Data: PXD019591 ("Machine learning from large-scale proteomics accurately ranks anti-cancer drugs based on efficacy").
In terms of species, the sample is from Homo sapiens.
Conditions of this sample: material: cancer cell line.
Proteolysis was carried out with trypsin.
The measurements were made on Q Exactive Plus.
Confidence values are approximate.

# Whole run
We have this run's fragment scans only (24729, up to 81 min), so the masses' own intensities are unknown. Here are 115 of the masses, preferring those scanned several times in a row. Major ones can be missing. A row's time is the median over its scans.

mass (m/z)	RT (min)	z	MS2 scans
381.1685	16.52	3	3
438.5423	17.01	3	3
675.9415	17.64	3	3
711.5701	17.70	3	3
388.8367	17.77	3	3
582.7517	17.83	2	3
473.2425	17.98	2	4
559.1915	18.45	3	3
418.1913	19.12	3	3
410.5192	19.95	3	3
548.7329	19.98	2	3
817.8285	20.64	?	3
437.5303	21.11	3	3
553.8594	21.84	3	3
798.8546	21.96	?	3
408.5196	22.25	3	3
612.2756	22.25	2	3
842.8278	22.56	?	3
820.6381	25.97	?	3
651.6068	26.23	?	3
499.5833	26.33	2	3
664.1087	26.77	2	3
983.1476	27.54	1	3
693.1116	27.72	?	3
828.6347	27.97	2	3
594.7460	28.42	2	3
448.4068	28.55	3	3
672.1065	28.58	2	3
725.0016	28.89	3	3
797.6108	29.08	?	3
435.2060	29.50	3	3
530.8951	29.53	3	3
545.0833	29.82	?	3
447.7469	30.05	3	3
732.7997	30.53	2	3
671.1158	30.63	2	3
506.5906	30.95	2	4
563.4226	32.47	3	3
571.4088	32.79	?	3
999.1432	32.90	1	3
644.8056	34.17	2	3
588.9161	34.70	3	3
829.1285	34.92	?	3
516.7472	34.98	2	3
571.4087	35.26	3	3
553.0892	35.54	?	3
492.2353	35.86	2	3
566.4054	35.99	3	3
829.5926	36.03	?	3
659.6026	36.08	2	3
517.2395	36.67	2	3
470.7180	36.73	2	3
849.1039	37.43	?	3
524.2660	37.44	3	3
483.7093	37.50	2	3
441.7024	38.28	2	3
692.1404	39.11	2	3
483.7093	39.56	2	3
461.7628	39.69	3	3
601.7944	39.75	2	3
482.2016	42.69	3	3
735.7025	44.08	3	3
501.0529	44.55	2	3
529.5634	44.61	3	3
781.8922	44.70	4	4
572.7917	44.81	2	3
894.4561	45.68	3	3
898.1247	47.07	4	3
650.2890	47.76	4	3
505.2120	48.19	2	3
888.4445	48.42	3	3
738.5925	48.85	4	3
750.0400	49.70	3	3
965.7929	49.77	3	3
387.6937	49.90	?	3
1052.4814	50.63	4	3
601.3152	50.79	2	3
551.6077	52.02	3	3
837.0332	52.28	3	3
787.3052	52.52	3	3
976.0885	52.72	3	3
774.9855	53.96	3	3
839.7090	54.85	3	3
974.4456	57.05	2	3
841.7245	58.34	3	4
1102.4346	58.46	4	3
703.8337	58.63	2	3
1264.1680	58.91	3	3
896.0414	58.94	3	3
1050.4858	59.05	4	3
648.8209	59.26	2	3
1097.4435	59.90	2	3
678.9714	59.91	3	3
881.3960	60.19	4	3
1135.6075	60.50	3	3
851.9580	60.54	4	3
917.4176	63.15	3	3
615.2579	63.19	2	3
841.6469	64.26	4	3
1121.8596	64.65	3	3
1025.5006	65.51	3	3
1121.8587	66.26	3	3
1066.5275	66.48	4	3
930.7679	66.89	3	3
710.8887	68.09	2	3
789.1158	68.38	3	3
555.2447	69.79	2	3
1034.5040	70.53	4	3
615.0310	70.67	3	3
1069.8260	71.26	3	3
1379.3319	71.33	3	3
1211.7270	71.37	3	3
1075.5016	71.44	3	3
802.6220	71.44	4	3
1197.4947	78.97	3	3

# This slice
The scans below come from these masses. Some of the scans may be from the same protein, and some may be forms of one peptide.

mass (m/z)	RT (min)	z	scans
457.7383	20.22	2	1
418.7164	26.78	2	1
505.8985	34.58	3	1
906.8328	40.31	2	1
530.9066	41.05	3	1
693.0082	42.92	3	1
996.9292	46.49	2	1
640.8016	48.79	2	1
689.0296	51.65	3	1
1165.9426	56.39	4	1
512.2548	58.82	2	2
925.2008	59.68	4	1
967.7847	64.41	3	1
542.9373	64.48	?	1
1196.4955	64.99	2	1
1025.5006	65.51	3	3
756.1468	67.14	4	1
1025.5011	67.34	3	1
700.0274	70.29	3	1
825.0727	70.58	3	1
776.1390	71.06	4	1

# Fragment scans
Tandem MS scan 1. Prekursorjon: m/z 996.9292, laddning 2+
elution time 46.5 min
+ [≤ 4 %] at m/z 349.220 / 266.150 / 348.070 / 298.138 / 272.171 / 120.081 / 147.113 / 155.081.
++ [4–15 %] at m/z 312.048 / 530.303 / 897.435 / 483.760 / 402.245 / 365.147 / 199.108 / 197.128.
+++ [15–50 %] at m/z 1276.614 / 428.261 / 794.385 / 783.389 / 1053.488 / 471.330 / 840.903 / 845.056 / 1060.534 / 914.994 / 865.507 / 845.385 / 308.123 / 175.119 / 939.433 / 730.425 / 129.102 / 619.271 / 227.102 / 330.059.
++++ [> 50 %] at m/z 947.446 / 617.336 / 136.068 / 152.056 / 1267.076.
Suggested sequence: SGYIS(+79.97)ESENSEISQQVR
How sure: firm
Source protein: ATPase family AAA domain-containing protein 5 (ATAD5, Q96QE3)
Annotation:
m/z 617.336: y5
m/z 1276.614: y11
m/z 794.385: y14-H3PO4^2
m/z 1060.534: y9
m/z 308.123: b3
m/z 175.119: y1
m/z 730.425: y6
m/z 619.271: b6-H3PO4
m/z 530.303: y4
m/z 402.245: y3

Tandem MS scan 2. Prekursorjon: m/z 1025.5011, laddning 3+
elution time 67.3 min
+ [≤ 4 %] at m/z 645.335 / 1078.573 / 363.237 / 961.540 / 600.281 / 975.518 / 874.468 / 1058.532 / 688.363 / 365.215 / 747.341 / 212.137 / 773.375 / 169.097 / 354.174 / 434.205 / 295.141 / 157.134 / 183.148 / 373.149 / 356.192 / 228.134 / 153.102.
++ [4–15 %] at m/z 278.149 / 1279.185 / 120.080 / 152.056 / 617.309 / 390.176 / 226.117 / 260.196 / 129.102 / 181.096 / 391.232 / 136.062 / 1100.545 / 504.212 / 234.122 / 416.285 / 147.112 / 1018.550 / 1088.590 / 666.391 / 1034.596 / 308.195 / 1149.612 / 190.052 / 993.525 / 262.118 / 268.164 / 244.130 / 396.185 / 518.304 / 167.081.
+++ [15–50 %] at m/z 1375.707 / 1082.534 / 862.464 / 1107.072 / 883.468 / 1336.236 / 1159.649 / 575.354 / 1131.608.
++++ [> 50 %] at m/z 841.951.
Suggested sequence: NFQNIFPPSATLHLSNIPPSVS(+79.97)EEDLK
How sure: tentative
Other contenders: NFQNIFPPSATLHLSNIPPS(+79.97)VSEEDLK [speculative]; NFQNIFPPSATLHLS(+79.97)NIPPSVSEEDLK [speculative]
These differ only in where the modification sits.
Source protein: Polypyrimidine tract-binding protein 1 (PTBP1, P26599)
Annotation, assuming the first:
m/z 1082.534: y10-H3PO4
m/z 1107.072: y21-H3PO4^2
m/z 120.080: imm(F)
m/z 390.176: b3
m/z 260.196: y2
m/z 129.102: y1-H2O
m/z 234.122: a2
m/z 147.112: y1
m/z 308.195: internal IPP
m/z 262.118: b2
m/z 600.281: b5-NH3
m/z 747.341: b6-NH3
m/z 373.149: b3-NH3
m/z 356.192: internal QNI

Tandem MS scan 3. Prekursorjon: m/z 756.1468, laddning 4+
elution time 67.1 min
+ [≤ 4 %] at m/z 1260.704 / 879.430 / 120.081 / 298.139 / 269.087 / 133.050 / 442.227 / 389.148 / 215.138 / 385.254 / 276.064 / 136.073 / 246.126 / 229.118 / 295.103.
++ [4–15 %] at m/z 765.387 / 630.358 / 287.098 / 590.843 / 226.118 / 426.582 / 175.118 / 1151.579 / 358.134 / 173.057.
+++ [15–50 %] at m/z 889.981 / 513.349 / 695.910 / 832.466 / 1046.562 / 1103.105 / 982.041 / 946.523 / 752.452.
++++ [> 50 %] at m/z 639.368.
Suggested sequence: DGNASGTTLLEALDC(+57.02)ILPPTRPTDKPLR
How sure: firm
Source protein: Elongation factor 1-alpha 1 (EEF1A1, P68104) (or a close relative)
Annotation:
m/z 639.368: y11^2
m/z 889.981: y15^2
m/z 513.349: y4
m/z 695.910: y12^2
m/z 832.466: y14^2
m/z 1046.562: y18^2
m/z 1103.105: y19^2
m/z 982.041: y17^2
m/z 946.523: y16^2
m/z 752.452: y13^2
m/z 630.358: y11-H2O^2
m/z 287.098: b3
m/z 590.843: y10^2
m/z 426.582: y11^3
m/z 175.118: y1
m/z 358.134: b4
m/z 173.057: b2
m/z 1260.704: y22^2
m/z 269.087: b3-H2O
m/z 442.227: internal PTDK
m/z 389.148: internal LDC(+57.02)
m/z 215.138: internal TL
m/z 385.254: y3
m/z 276.064: internal DC(+57.02)
m/z 229.118: internal LD

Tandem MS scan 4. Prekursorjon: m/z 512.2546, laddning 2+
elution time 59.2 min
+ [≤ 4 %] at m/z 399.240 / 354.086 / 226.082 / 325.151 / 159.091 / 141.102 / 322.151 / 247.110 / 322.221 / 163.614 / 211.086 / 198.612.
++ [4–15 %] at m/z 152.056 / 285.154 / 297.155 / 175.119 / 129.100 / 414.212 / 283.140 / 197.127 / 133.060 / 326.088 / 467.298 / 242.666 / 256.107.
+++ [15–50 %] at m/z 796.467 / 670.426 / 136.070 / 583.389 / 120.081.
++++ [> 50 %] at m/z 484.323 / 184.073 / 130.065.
Suggested sequence: S(+79.97)WSVPVIR
How sure: firm
Source protein: DNA (cytosine-5)-methyltransferase 3A (DNMT3A, Q9Y6K1) (or a close relative)
Annotation:
m/z 484.323: y4
m/z 670.426: y6
m/z 583.389: y5
m/z 175.119: y1
m/z 326.088: a2
m/z 467.298: y4-NH3
m/z 242.666: y4^2
m/z 256.107: b2-H3PO4
m/z 354.086: b2
m/z 159.091: imm(W)

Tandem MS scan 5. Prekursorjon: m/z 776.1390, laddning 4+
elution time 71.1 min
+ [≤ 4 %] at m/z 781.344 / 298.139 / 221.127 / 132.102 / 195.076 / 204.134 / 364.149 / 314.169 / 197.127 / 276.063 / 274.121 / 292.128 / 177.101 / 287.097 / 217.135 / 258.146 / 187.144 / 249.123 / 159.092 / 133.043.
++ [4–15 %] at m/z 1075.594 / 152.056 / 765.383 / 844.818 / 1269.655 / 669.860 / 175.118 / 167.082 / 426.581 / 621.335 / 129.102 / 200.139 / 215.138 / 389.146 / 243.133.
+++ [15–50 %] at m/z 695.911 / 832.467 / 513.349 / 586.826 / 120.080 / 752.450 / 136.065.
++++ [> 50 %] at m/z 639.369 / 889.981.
Against scan 3, the neutral mass is about 79.97 Da heavier. Recurring here: that scan's y1, y4, y11^2, y11^3, y12^2, y13^2, y14^2 and y15^2.
Suggested sequence: DGNAS(+79.97)GTTLLEALDC(+57.02)ILPPTRPTDKPLR
How sure: tentative
Other contenders: DGNASGTT(+79.97)LLEALDC(+57.02)ILPPTRPTDKPLR [speculative]; DGNASGT(+79.97)TLLEALDC(+57.02)ILPPTRPTDKPLR [speculative]
These differ only in where the modification sits.
Source protein: Elongation factor 1-alpha 1 (EEF1A1, P68104) (or a close relative)
Annotation, assuming the first:
m/z 639.369: y11^2
m/z 889.981: y15^2
m/z 695.911: y12^2
m/z 832.467: y14^2
m/z 513.349: y4
m/z 752.450: y13^2
m/z 175.118: y1
m/z 426.581: y11^3
m/z 215.138: internal TL
m/z 389.146: internal LDC(+57.02)
m/z 243.133: internal LE
m/z 314.169: internal LEA
m/z 197.127: internal TL-H2O
m/z 276.063: internal DC(+57.02)
m/z 274.121: internal C(+57.02)I
m/z 287.097: b3
m/z 187.144: internal TL-CO
m/z 133.043: imm(C(cam))

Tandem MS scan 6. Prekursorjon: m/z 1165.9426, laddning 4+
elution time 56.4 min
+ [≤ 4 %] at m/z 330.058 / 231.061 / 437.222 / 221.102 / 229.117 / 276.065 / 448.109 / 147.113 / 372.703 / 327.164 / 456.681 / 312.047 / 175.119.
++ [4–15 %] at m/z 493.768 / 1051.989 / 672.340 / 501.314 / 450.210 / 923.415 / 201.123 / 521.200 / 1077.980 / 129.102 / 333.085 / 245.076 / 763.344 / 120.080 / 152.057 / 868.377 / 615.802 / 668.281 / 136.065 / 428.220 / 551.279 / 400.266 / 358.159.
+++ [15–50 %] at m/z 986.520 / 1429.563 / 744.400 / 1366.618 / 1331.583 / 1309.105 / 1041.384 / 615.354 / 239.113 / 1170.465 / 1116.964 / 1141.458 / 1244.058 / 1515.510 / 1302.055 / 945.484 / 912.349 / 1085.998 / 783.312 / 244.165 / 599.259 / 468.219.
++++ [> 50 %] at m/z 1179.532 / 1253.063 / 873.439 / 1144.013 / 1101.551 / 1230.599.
Suggested sequence: HTTQMS(+79.97)DEEEDDDGC(+57.02)DLFADS(+79.97)EKEEEDIEDIEENTRPK
How sure: firm
Source protein: WASH complex subunit 2A (WASHC2A, Q641Q2) (or a close relative)
Annotation:
m/z 1179.532: y20-H3PO4^2
m/z 1253.063: y21-H3PO4^2
m/z 873.439: y7
m/z 1144.013: y19-H3PO4^2
m/z 1101.551: y9
m/z 1230.599: y10
m/z 986.520: y8
m/z 744.400: y6
m/z 1041.384: b9-H3PO4
m/z 615.354: y5
m/z 239.113: b2
m/z 1141.458: p-H3PO4^4
m/z 1515.510: b13-H3PO4
m/z 1302.055: y21^2
m/z 912.349: b8-H3PO4
m/z 783.312: b7-H3PO4
m/z 244.165: y2
m/z 599.259: b5
m/z 468.219: b4
m/z 493.768: y8^2
m/z 1051.989: y17^2
m/z 672.340: y11^2
m/z 501.314: y4
m/z 450.210: b4-H2O
m/z 923.415: y15^2
m/z 201.123: internal DL-CO
m/z 521.200: b9-H3PO4^2
m/z 129.102: y1-H2O
m/z 333.085: internal DGC(+57.02)
m/z 245.076: internal DE
m/z 120.080: imm(F)
m/z 868.377: y21^3
m/z 615.802: y10^2
m/z 668.281: b6-H3PO4
m/z 428.220: y7-H2O^2
m/z 551.279: y9^2
m/z 400.266: y3
m/z 358.159: internal EDI
m/z 231.061: internal DD
m/z 437.222: y7^2
m/z 221.102: b2-H2O
m/z 229.117: internal DL
m/z 276.065: internal C(+57.02)D
m/z 448.109: internal DDGC(+57.02)
m/z 147.113: y1
m/z 372.703: y6^2
m/z 456.681: b8-H3PO4^2

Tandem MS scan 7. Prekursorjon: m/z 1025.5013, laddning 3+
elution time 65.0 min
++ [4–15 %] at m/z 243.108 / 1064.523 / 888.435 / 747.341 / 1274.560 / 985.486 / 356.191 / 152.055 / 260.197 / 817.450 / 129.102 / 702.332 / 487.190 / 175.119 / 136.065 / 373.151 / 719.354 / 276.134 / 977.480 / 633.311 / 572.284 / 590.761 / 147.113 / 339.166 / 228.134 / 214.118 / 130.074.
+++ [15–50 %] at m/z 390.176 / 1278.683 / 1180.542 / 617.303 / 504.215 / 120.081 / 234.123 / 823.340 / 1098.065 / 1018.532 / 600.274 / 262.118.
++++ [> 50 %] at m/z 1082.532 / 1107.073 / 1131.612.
Suggested sequence: NFQNIFPPSATLHLSNIPPSVS(+79.97)EEDLK
How sure: fair
Other contenders: NFQNIFPPSATLHLSNIPPS(+79.97)VSEEDLK [speculative]
These differ only in where the modification sits.
Source protein: Polypyrimidine tract-binding protein 1 (PTBP1, P26599)
Annotation, assuming the first:
m/z 1082.532: y10-H3PO4
m/z 1107.073: y21-H3PO4^2
m/z 390.176: b3
m/z 617.303: b5
m/z 504.215: b4
m/z 120.081: imm(F)
m/z 234.123: a2
m/z 600.274: b5-NH3
m/z 262.118: b2
m/z 243.108: internal QN
m/z 888.435: y8-H3PO4
m/z 747.341: b6-NH3
m/z 985.486: y9-H3PO4
m/z 356.191: internal QNI
m/z 260.197: y2
m/z 129.102: y1-H2O
m/z 702.332: y6-H3PO4
m/z 487.190: b4-NH3
m/z 373.151: b3-NH3
m/z 276.134: internal FQ
m/z 633.311: y5
m/z 590.761: y10^2
m/z 147.113: y1
m/z 228.134: internal NI

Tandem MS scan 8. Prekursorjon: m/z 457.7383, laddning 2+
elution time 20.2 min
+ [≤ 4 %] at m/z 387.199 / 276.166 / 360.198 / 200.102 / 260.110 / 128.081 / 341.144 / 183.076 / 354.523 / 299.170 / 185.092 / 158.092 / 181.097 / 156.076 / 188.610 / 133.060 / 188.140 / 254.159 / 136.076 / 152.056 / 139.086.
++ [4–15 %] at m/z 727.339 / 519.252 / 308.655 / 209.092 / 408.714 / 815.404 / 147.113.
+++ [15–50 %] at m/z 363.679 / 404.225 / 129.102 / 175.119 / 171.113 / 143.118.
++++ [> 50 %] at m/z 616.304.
Suggested sequence: VAQPDQTR
How sure: firm
Source protein: rRNA 2'-O-methyltransferase fibrillarin (FBL, P22087)
Annotation:
m/z 616.304: y5
m/z 363.679: y6-H2O^2
m/z 404.225: y3
m/z 175.119: y1
m/z 171.113: b2
m/z 143.118: a2
m/z 727.339: y6-NH3
m/z 519.252: y4
m/z 308.655: y5^2
m/z 815.404: y7
m/z 387.199: y3-NH3
m/z 276.166: y2
m/z 200.102: internal AQ
m/z 341.144: internal QPD
m/z 299.170: b3
m/z 158.092: y1-NH3

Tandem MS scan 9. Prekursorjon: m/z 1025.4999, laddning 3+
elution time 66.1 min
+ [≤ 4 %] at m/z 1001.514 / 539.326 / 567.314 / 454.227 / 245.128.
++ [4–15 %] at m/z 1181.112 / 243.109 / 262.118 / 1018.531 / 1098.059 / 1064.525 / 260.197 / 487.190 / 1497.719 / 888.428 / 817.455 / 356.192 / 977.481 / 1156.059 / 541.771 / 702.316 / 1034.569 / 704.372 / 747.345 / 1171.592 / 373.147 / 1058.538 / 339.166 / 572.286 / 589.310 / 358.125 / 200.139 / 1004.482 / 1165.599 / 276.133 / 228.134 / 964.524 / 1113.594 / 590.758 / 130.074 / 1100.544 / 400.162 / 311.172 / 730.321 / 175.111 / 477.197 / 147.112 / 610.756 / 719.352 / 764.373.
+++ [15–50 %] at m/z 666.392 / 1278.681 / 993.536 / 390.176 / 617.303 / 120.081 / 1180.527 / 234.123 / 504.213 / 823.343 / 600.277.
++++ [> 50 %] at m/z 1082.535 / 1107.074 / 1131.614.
Suggested sequence: NFQNIFPPSATLHLSNIPPSVS(+79.97)EEDLK
How sure: fair
Other contenders: NFQNIFPPSATLHLSNIPPS(+79.97)VSEEDLK [speculative]
These differ only in where the modification sits.
Source protein: Polypyrimidine tract-binding protein 1 (PTBP1, P26599)
Annotation, assuming the first:
m/z 1082.535: y10-H3PO4
m/z 1107.074: y21-H3PO4^2
m/z 390.176: b3
m/z 617.303: b5
m/z 120.081: imm(F)
m/z 234.123: a2
m/z 600.277: b5-NH3
m/z 243.109: internal QN
m/z 262.118: b2
m/z 260.197: y2
m/z 487.190: b4-NH3
m/z 888.428: y8-H3PO4
m/z 356.192: internal QNI
m/z 1156.059: y21^2
m/z 541.771: y10-H3PO4^2
m/z 747.345: b6-NH3
m/z 373.147: b3-NH3
m/z 1058.538: y20-H3PO4^2
m/z 589.310: a5
m/z 200.139: internal NI-CO
m/z 276.133: internal FQ
m/z 228.134: internal NI
m/z 590.758: y10^2
m/z 147.112: y1
m/z 764.373: b6
m/z 567.314: internal PPSATL
m/z 454.227: internal PPSAT
m/z 245.128: internal FP

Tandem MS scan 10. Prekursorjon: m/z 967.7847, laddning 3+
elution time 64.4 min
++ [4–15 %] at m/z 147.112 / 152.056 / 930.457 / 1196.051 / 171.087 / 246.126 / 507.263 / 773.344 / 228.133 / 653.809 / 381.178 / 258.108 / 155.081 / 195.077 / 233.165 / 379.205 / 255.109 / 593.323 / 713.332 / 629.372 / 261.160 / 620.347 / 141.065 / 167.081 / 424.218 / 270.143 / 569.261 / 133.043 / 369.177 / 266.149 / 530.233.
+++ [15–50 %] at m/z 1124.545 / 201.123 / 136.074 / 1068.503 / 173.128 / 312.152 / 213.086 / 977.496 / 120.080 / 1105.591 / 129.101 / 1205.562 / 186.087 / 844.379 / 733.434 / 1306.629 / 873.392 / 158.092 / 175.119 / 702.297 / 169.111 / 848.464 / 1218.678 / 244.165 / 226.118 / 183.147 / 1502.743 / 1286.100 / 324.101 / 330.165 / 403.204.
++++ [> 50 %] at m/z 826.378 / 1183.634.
Suggested sequence: NASTSTSVINVTGS(+79.97)PVTTFLAASTHDDK
How sure: tentative
Other contenders: NASTS(+79.97)TSVINVTGSPVTTFLAASTHDDK [speculative]; NAS(+79.97)TSTSVINVTGSPVTTFLAASTHDDK [speculative]; NASTSTS(+79.97)VINVTGSPVTTFLAASTHDDK [speculative]
These differ only in where the modification sits.
Source protein: E3 ubiquitin-protein ligase MSL2 (MSL2, Q9HCI7), if the peptide is right
Annotation, assuming the first:
m/z 826.378: y8-H2O
m/z 1068.503: y20-H2O^2
m/z 120.080: imm(F)
m/z 129.101: y1-H2O
m/z 1205.562: y11
m/z 186.087: b2
m/z 844.379: y8
m/z 1306.629: y12
m/z 158.092: a2
m/z 702.297: y6
m/z 1502.743: y14
m/z 147.112: y1
m/z 773.344: y7
m/z 653.809: y12^2
m/z 255.109: b3-H2O
Probable second peptide in the scan: ETVYC(+57.02)LNDDDETEVLKEDIIQGFR (3+), giving y1 175.119, b3 330.165, y3 379.205, y4 507.263, y5 620.347, y6 733.434, y7 848.464, y8 977.496, y9 1105.591, y10 1218.678

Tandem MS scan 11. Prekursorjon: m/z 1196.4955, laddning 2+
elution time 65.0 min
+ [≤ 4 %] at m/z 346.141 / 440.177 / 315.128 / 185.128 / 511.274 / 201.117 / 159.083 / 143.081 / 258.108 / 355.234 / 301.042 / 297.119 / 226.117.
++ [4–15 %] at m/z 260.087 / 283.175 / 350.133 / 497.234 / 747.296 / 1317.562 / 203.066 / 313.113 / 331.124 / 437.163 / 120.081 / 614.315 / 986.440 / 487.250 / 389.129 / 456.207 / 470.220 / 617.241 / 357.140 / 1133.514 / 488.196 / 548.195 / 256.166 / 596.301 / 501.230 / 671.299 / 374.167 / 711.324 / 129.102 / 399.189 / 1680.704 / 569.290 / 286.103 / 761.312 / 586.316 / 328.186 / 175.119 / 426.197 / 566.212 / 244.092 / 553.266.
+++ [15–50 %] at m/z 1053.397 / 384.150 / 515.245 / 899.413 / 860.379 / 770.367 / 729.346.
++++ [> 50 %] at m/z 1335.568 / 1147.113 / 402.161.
Suggested sequence: SGDAAIVDMVPGKPMC(+57.02)VESFS(+79.97)D
How sure: good
Source protein: Elongation factor 1-alpha 1 (EEF1A1, P68104) (or a close relative)
Annotation:
m/z 1335.568: y12-H3PO4
m/z 402.161: b5
m/z 1053.397: y9-H3PO4
m/z 384.150: b5-H2O
m/z 515.245: b6
m/z 860.379: b9
m/z 729.346: b8
m/z 260.087: b3
m/z 283.175: internal PGK
m/z 350.133: y3-H3PO4
m/z 497.234: b6-H2O
m/z 203.066: y2-H3PO4
m/z 313.113: b4-H2O
m/z 331.124: b4
m/z 437.163: y4-H3PO4
m/z 120.081: imm(F)
m/z 614.315: b7
m/z 487.250: a6
m/z 389.129: internal PMC(+57.02)
m/z 617.241: internal PMC(+57.02)VE
m/z 488.196: internal PMC(+57.02)V
m/z 256.166: internal AAI
m/z 596.301: b7-H2O
m/z 671.299: internal PGKPMC(+57.02)
m/z 374.167: a5
m/z 711.324: b8-H2O
m/z 1680.704: y15-H3PO4
m/z 586.316: a7
m/z 328.186: internal IVD
m/z 566.212: y5-H3PO4
m/z 244.092: internal GDA
m/z 346.141: internal VDM
m/z 315.128: internal GDAA
m/z 185.128: internal AI
m/z 143.081: internal AA
m/z 258.108: internal DAA
m/z 355.234: internal AAIV
m/z 301.042: y2

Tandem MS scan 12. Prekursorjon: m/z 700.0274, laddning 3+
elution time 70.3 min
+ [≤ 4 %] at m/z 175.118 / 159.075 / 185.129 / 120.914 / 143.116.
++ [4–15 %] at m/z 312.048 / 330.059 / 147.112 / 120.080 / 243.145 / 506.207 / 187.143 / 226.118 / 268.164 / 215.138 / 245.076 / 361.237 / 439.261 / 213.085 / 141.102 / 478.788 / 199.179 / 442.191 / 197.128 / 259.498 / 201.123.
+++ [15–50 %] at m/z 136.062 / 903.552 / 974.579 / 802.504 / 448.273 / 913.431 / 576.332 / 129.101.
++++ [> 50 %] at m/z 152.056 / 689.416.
Suggested sequence: NKT(+79.97)LTEDEIATILQSTLK
How sure: fair
Other contenders: NKTLT(+79.97)EDEIATILQSTLK [speculative]
These differ only in where the modification sits.
Source protein: Serine/threonine-protein kinase 4 (STK4, Q13043)
Annotation, assuming the first:
m/z 689.416: y6
m/z 903.552: y8
m/z 974.579: y9
m/z 802.504: y7
m/z 448.273: y4
m/z 913.431: b8-H3PO4
m/z 576.332: y5
m/z 129.101: y1-H2O
m/z 147.112: y1
m/z 243.145: b2
m/z 506.207: b8^2
m/z 187.143: internal LT-CO
m/z 226.118: b2-NH3
m/z 215.138: internal LT
m/z 245.076: internal ED
m/z 361.237: y3
m/z 439.261: b4-H3PO4
m/z 478.788: y9-H2O^2
m/z 197.128: internal LT-H2O
m/z 185.129: internal IA

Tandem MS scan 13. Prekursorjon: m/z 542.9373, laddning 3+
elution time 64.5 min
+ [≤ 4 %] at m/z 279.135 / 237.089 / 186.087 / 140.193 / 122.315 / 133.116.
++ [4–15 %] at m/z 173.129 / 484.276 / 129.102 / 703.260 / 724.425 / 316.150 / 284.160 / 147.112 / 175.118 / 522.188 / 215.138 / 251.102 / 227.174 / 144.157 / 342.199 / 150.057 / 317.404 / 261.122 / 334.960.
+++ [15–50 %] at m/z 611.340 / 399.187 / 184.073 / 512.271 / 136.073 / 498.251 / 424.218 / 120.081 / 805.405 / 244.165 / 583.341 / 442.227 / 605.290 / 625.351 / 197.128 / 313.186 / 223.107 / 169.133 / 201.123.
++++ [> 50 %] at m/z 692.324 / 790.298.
Suggested sequence: VPVSDLLLSYES(+79.97)PK
How sure: firm
Source protein: Tubulin-specific chaperone E (TBCE, Q15813)
Annotation:
m/z 692.324: y6-H3PO4
m/z 790.298: y6
m/z 611.340: b6
m/z 399.187: internal PVSD
m/z 512.271: internal PVSDL
m/z 136.073: imm(Y)
m/z 498.251: b5
m/z 805.405: y7-H3PO4
m/z 244.165: y2
m/z 583.341: a6
m/z 442.227: y4-H3PO4
m/z 605.290: y5-H3PO4
m/z 625.351: internal PVSDLL
m/z 197.128: b2
m/z 313.186: y3-H3PO4
m/z 223.107: internal SY-CO
m/z 169.133: a2
m/z 201.123: internal LS
m/z 173.129: internal LS-CO
m/z 129.102: y1-H2O
m/z 703.260: y5
m/z 724.425: b7
m/z 316.150: internal SDL
m/z 284.160: internal PVS
m/z 147.112: y1
m/z 522.188: y4-H2O
m/z 251.102: internal SY
m/z 227.174: internal LL
m/z 342.199: internal DLL

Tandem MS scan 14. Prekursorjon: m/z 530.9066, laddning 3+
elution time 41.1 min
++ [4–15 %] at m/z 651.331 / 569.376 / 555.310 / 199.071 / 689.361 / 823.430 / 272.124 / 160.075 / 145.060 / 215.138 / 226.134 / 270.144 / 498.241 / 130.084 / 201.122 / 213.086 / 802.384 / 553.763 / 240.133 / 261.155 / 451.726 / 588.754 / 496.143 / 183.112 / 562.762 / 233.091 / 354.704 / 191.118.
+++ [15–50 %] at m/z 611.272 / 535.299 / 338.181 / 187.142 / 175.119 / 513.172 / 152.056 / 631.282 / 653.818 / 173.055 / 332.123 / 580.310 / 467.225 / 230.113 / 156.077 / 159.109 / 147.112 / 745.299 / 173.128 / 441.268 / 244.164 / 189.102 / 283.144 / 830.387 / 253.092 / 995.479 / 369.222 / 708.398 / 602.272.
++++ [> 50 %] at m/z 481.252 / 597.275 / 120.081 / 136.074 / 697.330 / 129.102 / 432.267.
Suggested sequence: VSIS(+79.97)EGDDKIEYR
How sure: firm
Source protein: rRNA 2'-O-methyltransferase fibrillarin (FBL, P22087)
Annotation:
m/z 597.275: y10-H3PO4^2
m/z 136.074: imm(Y)
m/z 697.330: y12-H3PO4^2
m/z 338.181: y2
m/z 175.119: y1
m/z 653.818: y11-H3PO4^2
m/z 580.310: y4
m/z 467.225: y3
m/z 995.479: y8
m/z 708.398: y5
m/z 823.430: y6
m/z 498.241: y8^2
m/z 553.763: y9-H2O^2
m/z 562.762: y9^2
m/z 354.704: y5^2

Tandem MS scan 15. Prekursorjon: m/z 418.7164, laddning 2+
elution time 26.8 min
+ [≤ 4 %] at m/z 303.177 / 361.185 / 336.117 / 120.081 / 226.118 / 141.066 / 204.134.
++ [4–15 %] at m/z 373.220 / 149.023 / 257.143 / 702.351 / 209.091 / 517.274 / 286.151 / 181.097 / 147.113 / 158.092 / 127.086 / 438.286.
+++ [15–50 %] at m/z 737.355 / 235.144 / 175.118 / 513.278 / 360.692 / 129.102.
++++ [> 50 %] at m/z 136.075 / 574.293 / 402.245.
Suggested sequence: VYGDVQR
How sure: firm
Source protein: Polypyrimidine tract-binding protein 1 (PTBP1, P26599) (or a close relative)
Annotation:
m/z 136.075: imm(Y)
m/z 574.293: y5
m/z 402.245: y3
m/z 737.355: y6
m/z 235.144: a2
m/z 175.118: y1
m/z 517.274: y4
m/z 286.151: y2-NH3
m/z 158.092: y1-NH3
m/z 303.177: y2
m/z 336.117: internal YGD

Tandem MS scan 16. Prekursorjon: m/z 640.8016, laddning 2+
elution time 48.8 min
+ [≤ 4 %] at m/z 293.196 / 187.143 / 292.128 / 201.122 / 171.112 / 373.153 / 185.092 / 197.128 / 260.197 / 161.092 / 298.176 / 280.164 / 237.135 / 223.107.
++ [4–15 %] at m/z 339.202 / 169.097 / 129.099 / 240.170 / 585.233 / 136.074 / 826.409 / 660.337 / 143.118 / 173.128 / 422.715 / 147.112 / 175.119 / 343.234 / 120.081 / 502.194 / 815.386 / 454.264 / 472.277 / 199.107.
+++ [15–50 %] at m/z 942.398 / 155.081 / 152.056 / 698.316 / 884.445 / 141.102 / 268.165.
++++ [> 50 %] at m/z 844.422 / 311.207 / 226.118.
Suggested sequence: APGIPSGMET(+79.97)LK
How sure: firm
Source protein: Sulfotransferase 1A1 (SULT1A1, P50225)
Annotation:
m/z 844.422: y8-H3PO4
m/z 311.207: a4
m/z 226.118: b3
m/z 942.398: y8
m/z 155.081: internal PG
m/z 141.102: a2
m/z 268.165: internal PGI
m/z 339.202: b4
m/z 169.097: b2
m/z 660.337: y6-H3PO4
m/z 143.118: internal GI-CO
m/z 422.715: y8-H3PO4^2
m/z 147.112: y1
m/z 343.234: y3-H3PO4
m/z 502.194: internal PSGME
m/z 472.277: y4-H3PO4
m/z 171.112: internal GI
m/z 373.153: internal PSGM
m/z 185.092: internal PS
m/z 260.197: y2
m/z 298.176: internal IPS
m/z 280.164: internal IPS-H2O

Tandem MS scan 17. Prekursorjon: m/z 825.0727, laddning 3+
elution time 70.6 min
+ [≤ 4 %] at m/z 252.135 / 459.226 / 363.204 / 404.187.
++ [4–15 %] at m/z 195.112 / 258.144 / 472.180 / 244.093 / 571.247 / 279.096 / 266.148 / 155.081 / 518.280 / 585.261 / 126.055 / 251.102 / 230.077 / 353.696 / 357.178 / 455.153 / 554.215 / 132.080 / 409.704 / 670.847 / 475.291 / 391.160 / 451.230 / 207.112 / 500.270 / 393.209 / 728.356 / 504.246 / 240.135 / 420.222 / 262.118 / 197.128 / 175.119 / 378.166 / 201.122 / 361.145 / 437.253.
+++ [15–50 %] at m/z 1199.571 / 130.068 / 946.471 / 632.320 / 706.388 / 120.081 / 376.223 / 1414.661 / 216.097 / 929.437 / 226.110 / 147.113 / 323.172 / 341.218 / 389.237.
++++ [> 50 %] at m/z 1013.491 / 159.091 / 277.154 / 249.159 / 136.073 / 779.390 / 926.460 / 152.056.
Suggested sequence: YLVVNDNQISQWSFFNELEK
How sure: firm
Source protein: Tubulin-specific chaperone E (TBCE, Q15813)
Annotation:
m/z 1013.491: y8
m/z 159.091: imm(W)
m/z 277.154: b2
m/z 249.159: a2
m/z 136.073: imm(Y)
m/z 779.390: y6
m/z 926.460: y7
m/z 1199.571: y9
m/z 130.068: y2-NH3^2
m/z 632.320: y5
m/z 120.081: imm(F)
m/z 376.223: b3
m/z 1414.661: y11
m/z 216.097: internal SQ
m/z 929.437: b8-NH3
m/z 147.113: y1
m/z 389.237: y3
m/z 258.144: y2-H2O
m/z 472.180: internal NDNQ
m/z 244.093: internal NE
m/z 518.280: y4
m/z 230.077: internal ND
m/z 357.178: internal NEL
m/z 475.291: b4
m/z 391.160: internal FNE
m/z 500.270: y4-H2O
m/z 504.246: internal FNEL
m/z 262.118: internal FN
m/z 201.122: internal IS

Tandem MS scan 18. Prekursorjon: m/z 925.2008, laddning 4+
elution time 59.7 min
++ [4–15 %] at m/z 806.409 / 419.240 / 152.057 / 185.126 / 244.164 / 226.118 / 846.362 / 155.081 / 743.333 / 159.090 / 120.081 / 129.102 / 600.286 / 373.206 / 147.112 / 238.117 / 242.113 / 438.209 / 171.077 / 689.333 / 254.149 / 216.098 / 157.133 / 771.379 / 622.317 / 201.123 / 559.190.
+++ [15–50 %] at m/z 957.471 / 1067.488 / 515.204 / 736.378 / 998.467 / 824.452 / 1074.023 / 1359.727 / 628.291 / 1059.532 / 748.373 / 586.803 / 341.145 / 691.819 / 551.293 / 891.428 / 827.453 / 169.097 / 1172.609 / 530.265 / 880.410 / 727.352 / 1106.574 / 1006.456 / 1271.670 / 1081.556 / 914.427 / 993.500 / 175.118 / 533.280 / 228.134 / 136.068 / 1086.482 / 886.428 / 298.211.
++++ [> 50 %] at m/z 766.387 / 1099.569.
Suggested sequence: AQHTLPQDPAIVQSSLGSASAS(+79.97)PFQPHVPYSPFR
How sure: good
Source protein: Protein LSM14 homolog B (LSM14B, Q9BX40)
Annotation:
m/z 766.387: y6
m/z 1099.569: y9
m/z 957.471: y18-H3PO4^2
m/z 736.378: y12^2
m/z 1059.532: b10
m/z 748.373: y6-H2O
m/z 586.803: b11^2
m/z 341.145: internal PQD
m/z 551.293: b5
m/z 891.428: b8
m/z 169.097: internal PA
m/z 1172.609: b11
m/z 530.265: b10^2
m/z 1006.456: y18^2
m/z 1271.670: b12
m/z 1081.556: y9-H2O
m/z 175.118: y1
m/z 533.280: b5-H2O
m/z 228.134: internal VQ
m/z 806.409: y14-H3PO4^2
m/z 419.240: y3
m/z 226.118: internal PQ
m/z 120.081: imm(F)
m/z 438.209: b4
m/z 216.098: internal QS
m/z 622.317: internal PQDPAI
m/z 201.123: internal SL

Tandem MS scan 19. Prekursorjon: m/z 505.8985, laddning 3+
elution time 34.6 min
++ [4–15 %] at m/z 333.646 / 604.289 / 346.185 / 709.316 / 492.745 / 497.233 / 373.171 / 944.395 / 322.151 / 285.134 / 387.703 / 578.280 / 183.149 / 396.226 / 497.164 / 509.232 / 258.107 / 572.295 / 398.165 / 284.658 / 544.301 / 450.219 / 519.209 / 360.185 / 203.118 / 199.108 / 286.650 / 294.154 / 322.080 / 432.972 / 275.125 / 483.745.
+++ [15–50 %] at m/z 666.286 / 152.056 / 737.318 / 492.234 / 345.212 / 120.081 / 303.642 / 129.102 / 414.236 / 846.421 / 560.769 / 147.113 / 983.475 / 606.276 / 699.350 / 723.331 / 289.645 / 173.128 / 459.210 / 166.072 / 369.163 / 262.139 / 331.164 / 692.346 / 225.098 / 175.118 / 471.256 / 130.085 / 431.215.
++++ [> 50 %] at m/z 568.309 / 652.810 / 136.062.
Suggested sequence: IPSHHFMPGS(+79.97)PTK
How sure: firm
Source protein: E3 ubiquitin-protein ligase MSL2 (MSL2, Q9HCI7)
Annotation:
m/z 568.309: y6-H3PO4
m/z 652.810: y12-H3PO4^2
m/z 666.286: y6
m/z 737.318: internal PSHHFM
m/z 345.212: y3
m/z 120.081: imm(F)
m/z 129.102: y1-H2O
m/z 414.236: y4-H3PO4
m/z 846.421: y8-H3PO4
m/z 560.769: y10-H3PO4^2
m/z 147.113: y1
m/z 983.475: y9-H3PO4
m/z 606.276: internal PSHHF
m/z 699.350: y7-H3PO4
m/z 459.210: internal PSHH
m/z 225.098: internal SH
m/z 471.256: y5-H3PO4
m/z 130.085: y1-NH3
m/z 333.646: y6^2
m/z 604.289: y11-H3PO4^2
m/z 944.395: y8
m/z 322.151: internal PSH
m/z 285.134: internal HF
m/z 183.149: a2
m/z 572.295: b5
m/z 284.658: y6-H3PO4^2
m/z 544.301: a5
m/z 360.185: b6^2
m/z 199.108: internal PT
m/z 286.650: b5^2
m/z 322.080: internal PGS(+79.97)
m/z 275.125: internal HH

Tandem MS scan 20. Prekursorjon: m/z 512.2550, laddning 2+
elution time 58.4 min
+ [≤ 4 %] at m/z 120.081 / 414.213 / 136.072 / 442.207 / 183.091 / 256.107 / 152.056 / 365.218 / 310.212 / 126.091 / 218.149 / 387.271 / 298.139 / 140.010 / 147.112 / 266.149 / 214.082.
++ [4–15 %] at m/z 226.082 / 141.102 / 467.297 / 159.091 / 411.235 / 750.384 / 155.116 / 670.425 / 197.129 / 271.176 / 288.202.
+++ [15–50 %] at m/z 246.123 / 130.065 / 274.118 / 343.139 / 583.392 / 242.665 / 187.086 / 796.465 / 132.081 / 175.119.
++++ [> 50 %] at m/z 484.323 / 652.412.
Same precursor as scan 4. A modification may sit on another residue here, which would move the fragments between the two sites. The peaks in common include scan 4's y1, y4, y4^2 and y5.
Suggested sequence: SWS(+79.97)VPVIR
How sure: firm
Source protein: DNA (cytosine-5)-methyltransferase 3A (DNMT3A, Q9Y6K1) (or a close relative)
Annotation:
m/z 484.323: y4
m/z 652.412: y6-H3PO4
m/z 246.123: a2
m/z 274.118: b2
m/z 343.139: b3-H3PO4
m/z 583.392: y5
m/z 242.665: y4^2
m/z 175.119: y1
m/z 467.297: y4-NH3
m/z 159.091: imm(W)
m/z 750.384: y6
m/z 197.129: internal VP
m/z 271.176: y2-NH3
m/z 288.202: y2
m/z 442.207: b4-H3PO4
m/z 256.107: b2-H2O
m/z 310.212: internal PVI
m/z 387.271: y3

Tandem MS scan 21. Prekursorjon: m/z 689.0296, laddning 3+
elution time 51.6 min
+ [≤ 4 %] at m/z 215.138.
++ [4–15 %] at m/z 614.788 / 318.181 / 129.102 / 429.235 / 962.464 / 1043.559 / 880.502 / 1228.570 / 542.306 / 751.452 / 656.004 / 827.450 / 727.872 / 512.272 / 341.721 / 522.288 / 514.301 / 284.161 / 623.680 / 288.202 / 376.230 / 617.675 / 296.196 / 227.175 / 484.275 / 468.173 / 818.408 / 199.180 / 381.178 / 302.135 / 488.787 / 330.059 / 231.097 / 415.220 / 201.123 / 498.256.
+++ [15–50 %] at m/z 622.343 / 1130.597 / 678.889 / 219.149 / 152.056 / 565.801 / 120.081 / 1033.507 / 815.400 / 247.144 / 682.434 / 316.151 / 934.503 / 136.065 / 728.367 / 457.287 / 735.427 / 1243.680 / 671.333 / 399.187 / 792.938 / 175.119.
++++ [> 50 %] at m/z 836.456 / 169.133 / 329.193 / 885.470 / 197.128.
Against scan 13, this peptide measures about 438.28 Da heavier. The peaks in common include scan 13's b2 and b5. Moved by the same mass: that scan's y2 to 682.434 (y6 here), y6 to 1228.570 (y10 here).
Suggested sequence: VPVSDLLLSYES(+79.97)PKKPGR
How sure: firm
Source protein: Tubulin-specific chaperone E (TBCE, Q15813)
Annotation:
m/z 836.456: y15-H3PO4^2
m/z 169.133: a2
m/z 329.193: y3
m/z 197.128: b2
m/z 622.343: y11-H3PO4^2
m/z 1130.597: y10-H3PO4
m/z 678.889: y12-H3PO4^2
m/z 565.801: y10-H3PO4^2
m/z 682.434: y6
m/z 316.151: internal SDL
m/z 457.287: y4
m/z 735.427: y13-H3PO4^2
m/z 1243.680: y11-H3PO4
m/z 671.333: y11^2
m/z 399.187: internal PVSD
m/z 792.938: y14-H3PO4^2
m/z 175.119: y1
m/z 614.788: y10^2
m/z 429.235: internal SDLL
m/z 1043.559: y9-H3PO4
m/z 880.502: y8-H3PO4
m/z 1228.570: y10
m/z 751.452: y7-H3PO4
m/z 656.004: y17^3
m/z 727.872: y12^2
m/z 512.272: internal PVSDL
m/z 341.721: y6^2
m/z 522.288: y9-H3PO4^2
m/z 284.161: internal PVS
m/z 376.230: y7-H3PO4^2
m/z 296.196: b3
m/z 227.175: internal LL
m/z 199.180: internal LL-CO
m/z 302.135: internal VSD
m/z 415.220: internal VSDL
m/z 201.123: internal LS
m/z 498.256: b5

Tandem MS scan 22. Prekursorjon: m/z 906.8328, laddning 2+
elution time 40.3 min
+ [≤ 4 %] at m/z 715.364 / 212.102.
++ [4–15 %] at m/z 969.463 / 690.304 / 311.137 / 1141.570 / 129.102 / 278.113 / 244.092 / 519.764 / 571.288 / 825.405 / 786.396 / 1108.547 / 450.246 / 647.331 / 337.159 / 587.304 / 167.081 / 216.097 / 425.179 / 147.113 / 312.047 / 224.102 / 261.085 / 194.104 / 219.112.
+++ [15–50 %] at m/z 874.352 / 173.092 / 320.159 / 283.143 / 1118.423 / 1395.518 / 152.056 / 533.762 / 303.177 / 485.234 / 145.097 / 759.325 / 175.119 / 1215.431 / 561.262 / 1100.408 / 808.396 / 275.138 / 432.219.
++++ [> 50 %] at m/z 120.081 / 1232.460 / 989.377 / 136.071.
Suggested sequence: TAFYNEDDS(+79.97)EEEQR
How sure: firm
Source protein: PH-interacting protein (PHIP, Q8WWQ0)
Annotation:
m/z 120.081: imm(F)
m/z 1232.460: y10-H3PO4
m/z 989.377: y8-H3PO4
m/z 874.352: y7-H3PO4
m/z 173.092: b2
m/z 320.159: b3
m/z 283.143: internal FY-CO
m/z 1118.423: y9-H3PO4
m/z 1395.518: y11-H3PO4
m/z 303.177: y2
m/z 145.097: a2
m/z 759.325: y6-H3PO4
m/z 175.119: y1
m/z 561.262: y4
m/z 432.219: y3
m/z 690.304: y5
m/z 311.137: internal FY
m/z 278.113: internal YN
m/z 244.092: internal NE
m/z 216.097: internal NE-CO
m/z 425.179: internal FYN
m/z 219.112: internal AF

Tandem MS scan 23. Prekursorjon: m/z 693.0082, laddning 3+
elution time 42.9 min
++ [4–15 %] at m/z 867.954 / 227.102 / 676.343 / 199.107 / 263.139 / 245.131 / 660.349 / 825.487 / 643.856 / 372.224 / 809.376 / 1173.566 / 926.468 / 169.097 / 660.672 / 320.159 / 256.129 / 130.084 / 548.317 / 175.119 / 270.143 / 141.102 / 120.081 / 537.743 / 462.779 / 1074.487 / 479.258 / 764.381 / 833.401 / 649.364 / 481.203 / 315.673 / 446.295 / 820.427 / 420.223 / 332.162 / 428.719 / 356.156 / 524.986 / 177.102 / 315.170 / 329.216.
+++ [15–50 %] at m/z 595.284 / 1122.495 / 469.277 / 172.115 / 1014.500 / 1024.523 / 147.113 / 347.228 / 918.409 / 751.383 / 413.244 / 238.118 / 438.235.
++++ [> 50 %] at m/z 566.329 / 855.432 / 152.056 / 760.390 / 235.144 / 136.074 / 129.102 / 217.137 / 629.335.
Suggested sequence: MISKPADS(+79.97)QDVHELVLSK
How sure: firm
Source protein: Structural maintenance of chromosomes flexible hinge domain-containing protein 1 (SMCHD1, A6NHR9)
Annotation:
m/z 760.390: y14-H3PO4^2
m/z 129.102: y1-H2O
m/z 217.137: a2
m/z 147.113: y1
m/z 347.228: y3
m/z 413.244: y7^2
m/z 867.954: y16-H3PO4^2
m/z 676.343: y12-H3PO4^2
m/z 245.131: b2
m/z 660.349: p-H3PO4^3
m/z 825.487: y7
m/z 809.376: y14^2
m/z 130.084: y1-NH3
m/z 462.779: y8^2
m/z 479.258: internal VHEL
m/z 481.203: internal DVHE
m/z 446.295: y4
m/z 332.162: b3
m/z 329.216: y3-H2O

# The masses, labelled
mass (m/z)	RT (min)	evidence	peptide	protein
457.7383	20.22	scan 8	VAQPDQTR	FBL
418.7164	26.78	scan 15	VYGDVQR	PTBP1 (or a close relative)
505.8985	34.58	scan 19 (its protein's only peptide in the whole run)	IPSHHFMPGS(+79.97)PTK	MSL2 (rests on one peptide)
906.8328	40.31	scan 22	TAFYNEDDS(+79.97)EEEQR	PHIP
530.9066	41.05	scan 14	VSIS(+79.97)EGDDKIEYR	FBL
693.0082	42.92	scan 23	MISKPADS(+79.97)QDVHELVLSK	SMCHD1
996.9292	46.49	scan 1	SGYIS(+79.97)ESENSEISQQVR	ATAD5
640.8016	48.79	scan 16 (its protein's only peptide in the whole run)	APGIPSGMET(+79.97)LK	SULT1A1 (rests on one peptide)
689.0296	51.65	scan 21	VPVSDLLLSYES(+79.97)PKKPGR	TBCE
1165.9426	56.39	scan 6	HTTQMS(+79.97)DEEEDDDGC(+57.02)DLFADS(+79.97)EKEEEDIEDIEENTRPK	WASHC2A (or a close relative)
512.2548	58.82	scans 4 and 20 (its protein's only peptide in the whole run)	SWS(+79.97)VPVIR	DNMT3A (or a close relative) (rests on one peptide)
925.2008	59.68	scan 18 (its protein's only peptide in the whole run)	AQHTLPQDPAIVQSSLGSASAS(+79.97)PFQPHVPYSPFR	LSM14B (rests on one peptide)
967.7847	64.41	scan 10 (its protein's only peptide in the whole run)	NASTSTSVINVTGS(+79.97)PVTTFLAASTHDDK (only a guess)	MSL2, if the peptide is right (rests on one peptide)
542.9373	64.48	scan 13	VPVSDLLLSYES(+79.97)PK	TBCE
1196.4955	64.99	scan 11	SGDAAIVDMVPGKPMC(+57.02)VESFS(+79.97)D	EEF1A1 (or a close relative)
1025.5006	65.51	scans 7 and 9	NFQNIFPPSATLHLSNIPPSVS(+79.97)EEDLK (site uncertain)	PTBP1
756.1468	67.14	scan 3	DGNASGTTLLEALDC(+57.02)ILPPTRPTDKPLR	EEF1A1 (or a close relative)
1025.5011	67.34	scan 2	NFQNIFPPSATLHLSNIPPSVS(+79.97)EEDLK (site uncertain)	PTBP1
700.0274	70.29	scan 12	NKT(+79.97)LTEDEIATILQSTLK (site uncertain)	STK4
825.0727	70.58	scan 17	YLVVNDNQISQWSFFNELEK	TBCE
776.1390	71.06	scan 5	DGNAS(+79.97)GTTLLEALDC(+57.02)ILPPTRPTDKPLR (site uncertain)	EEF1A1 (or a close relative)

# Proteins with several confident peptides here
- Scans 2, 7, 9 and 15: 2 peptides of Polypyrimidine tract-binding protein 1 (PTBP1, P26599). These scans cover residues 386-392 and 471-497 of its 557 residues. 1 of the peptides could also come from a close relative.
- Scans 3, 5 and 11: 2 peptides of Elongation factor 1-alpha 1 (EEF1A1, P68104). These scans cover residues 220-247 and 396-417 of its 462 residues. Each could also come from a close relative.
- Scans 8 and 14: 2 peptides of rRNA 2'-O-methyltransferase fibrillarin (FBL, P22087). These scans cover residues 123-135 and 237-244 of its 321 residues.
- Scans 13, 17 and 21: 3 peptides of Tubulin-specific chaperone E (TBCE, Q15813). These scans cover residues 311-330 and 484-501 of its 527 residues.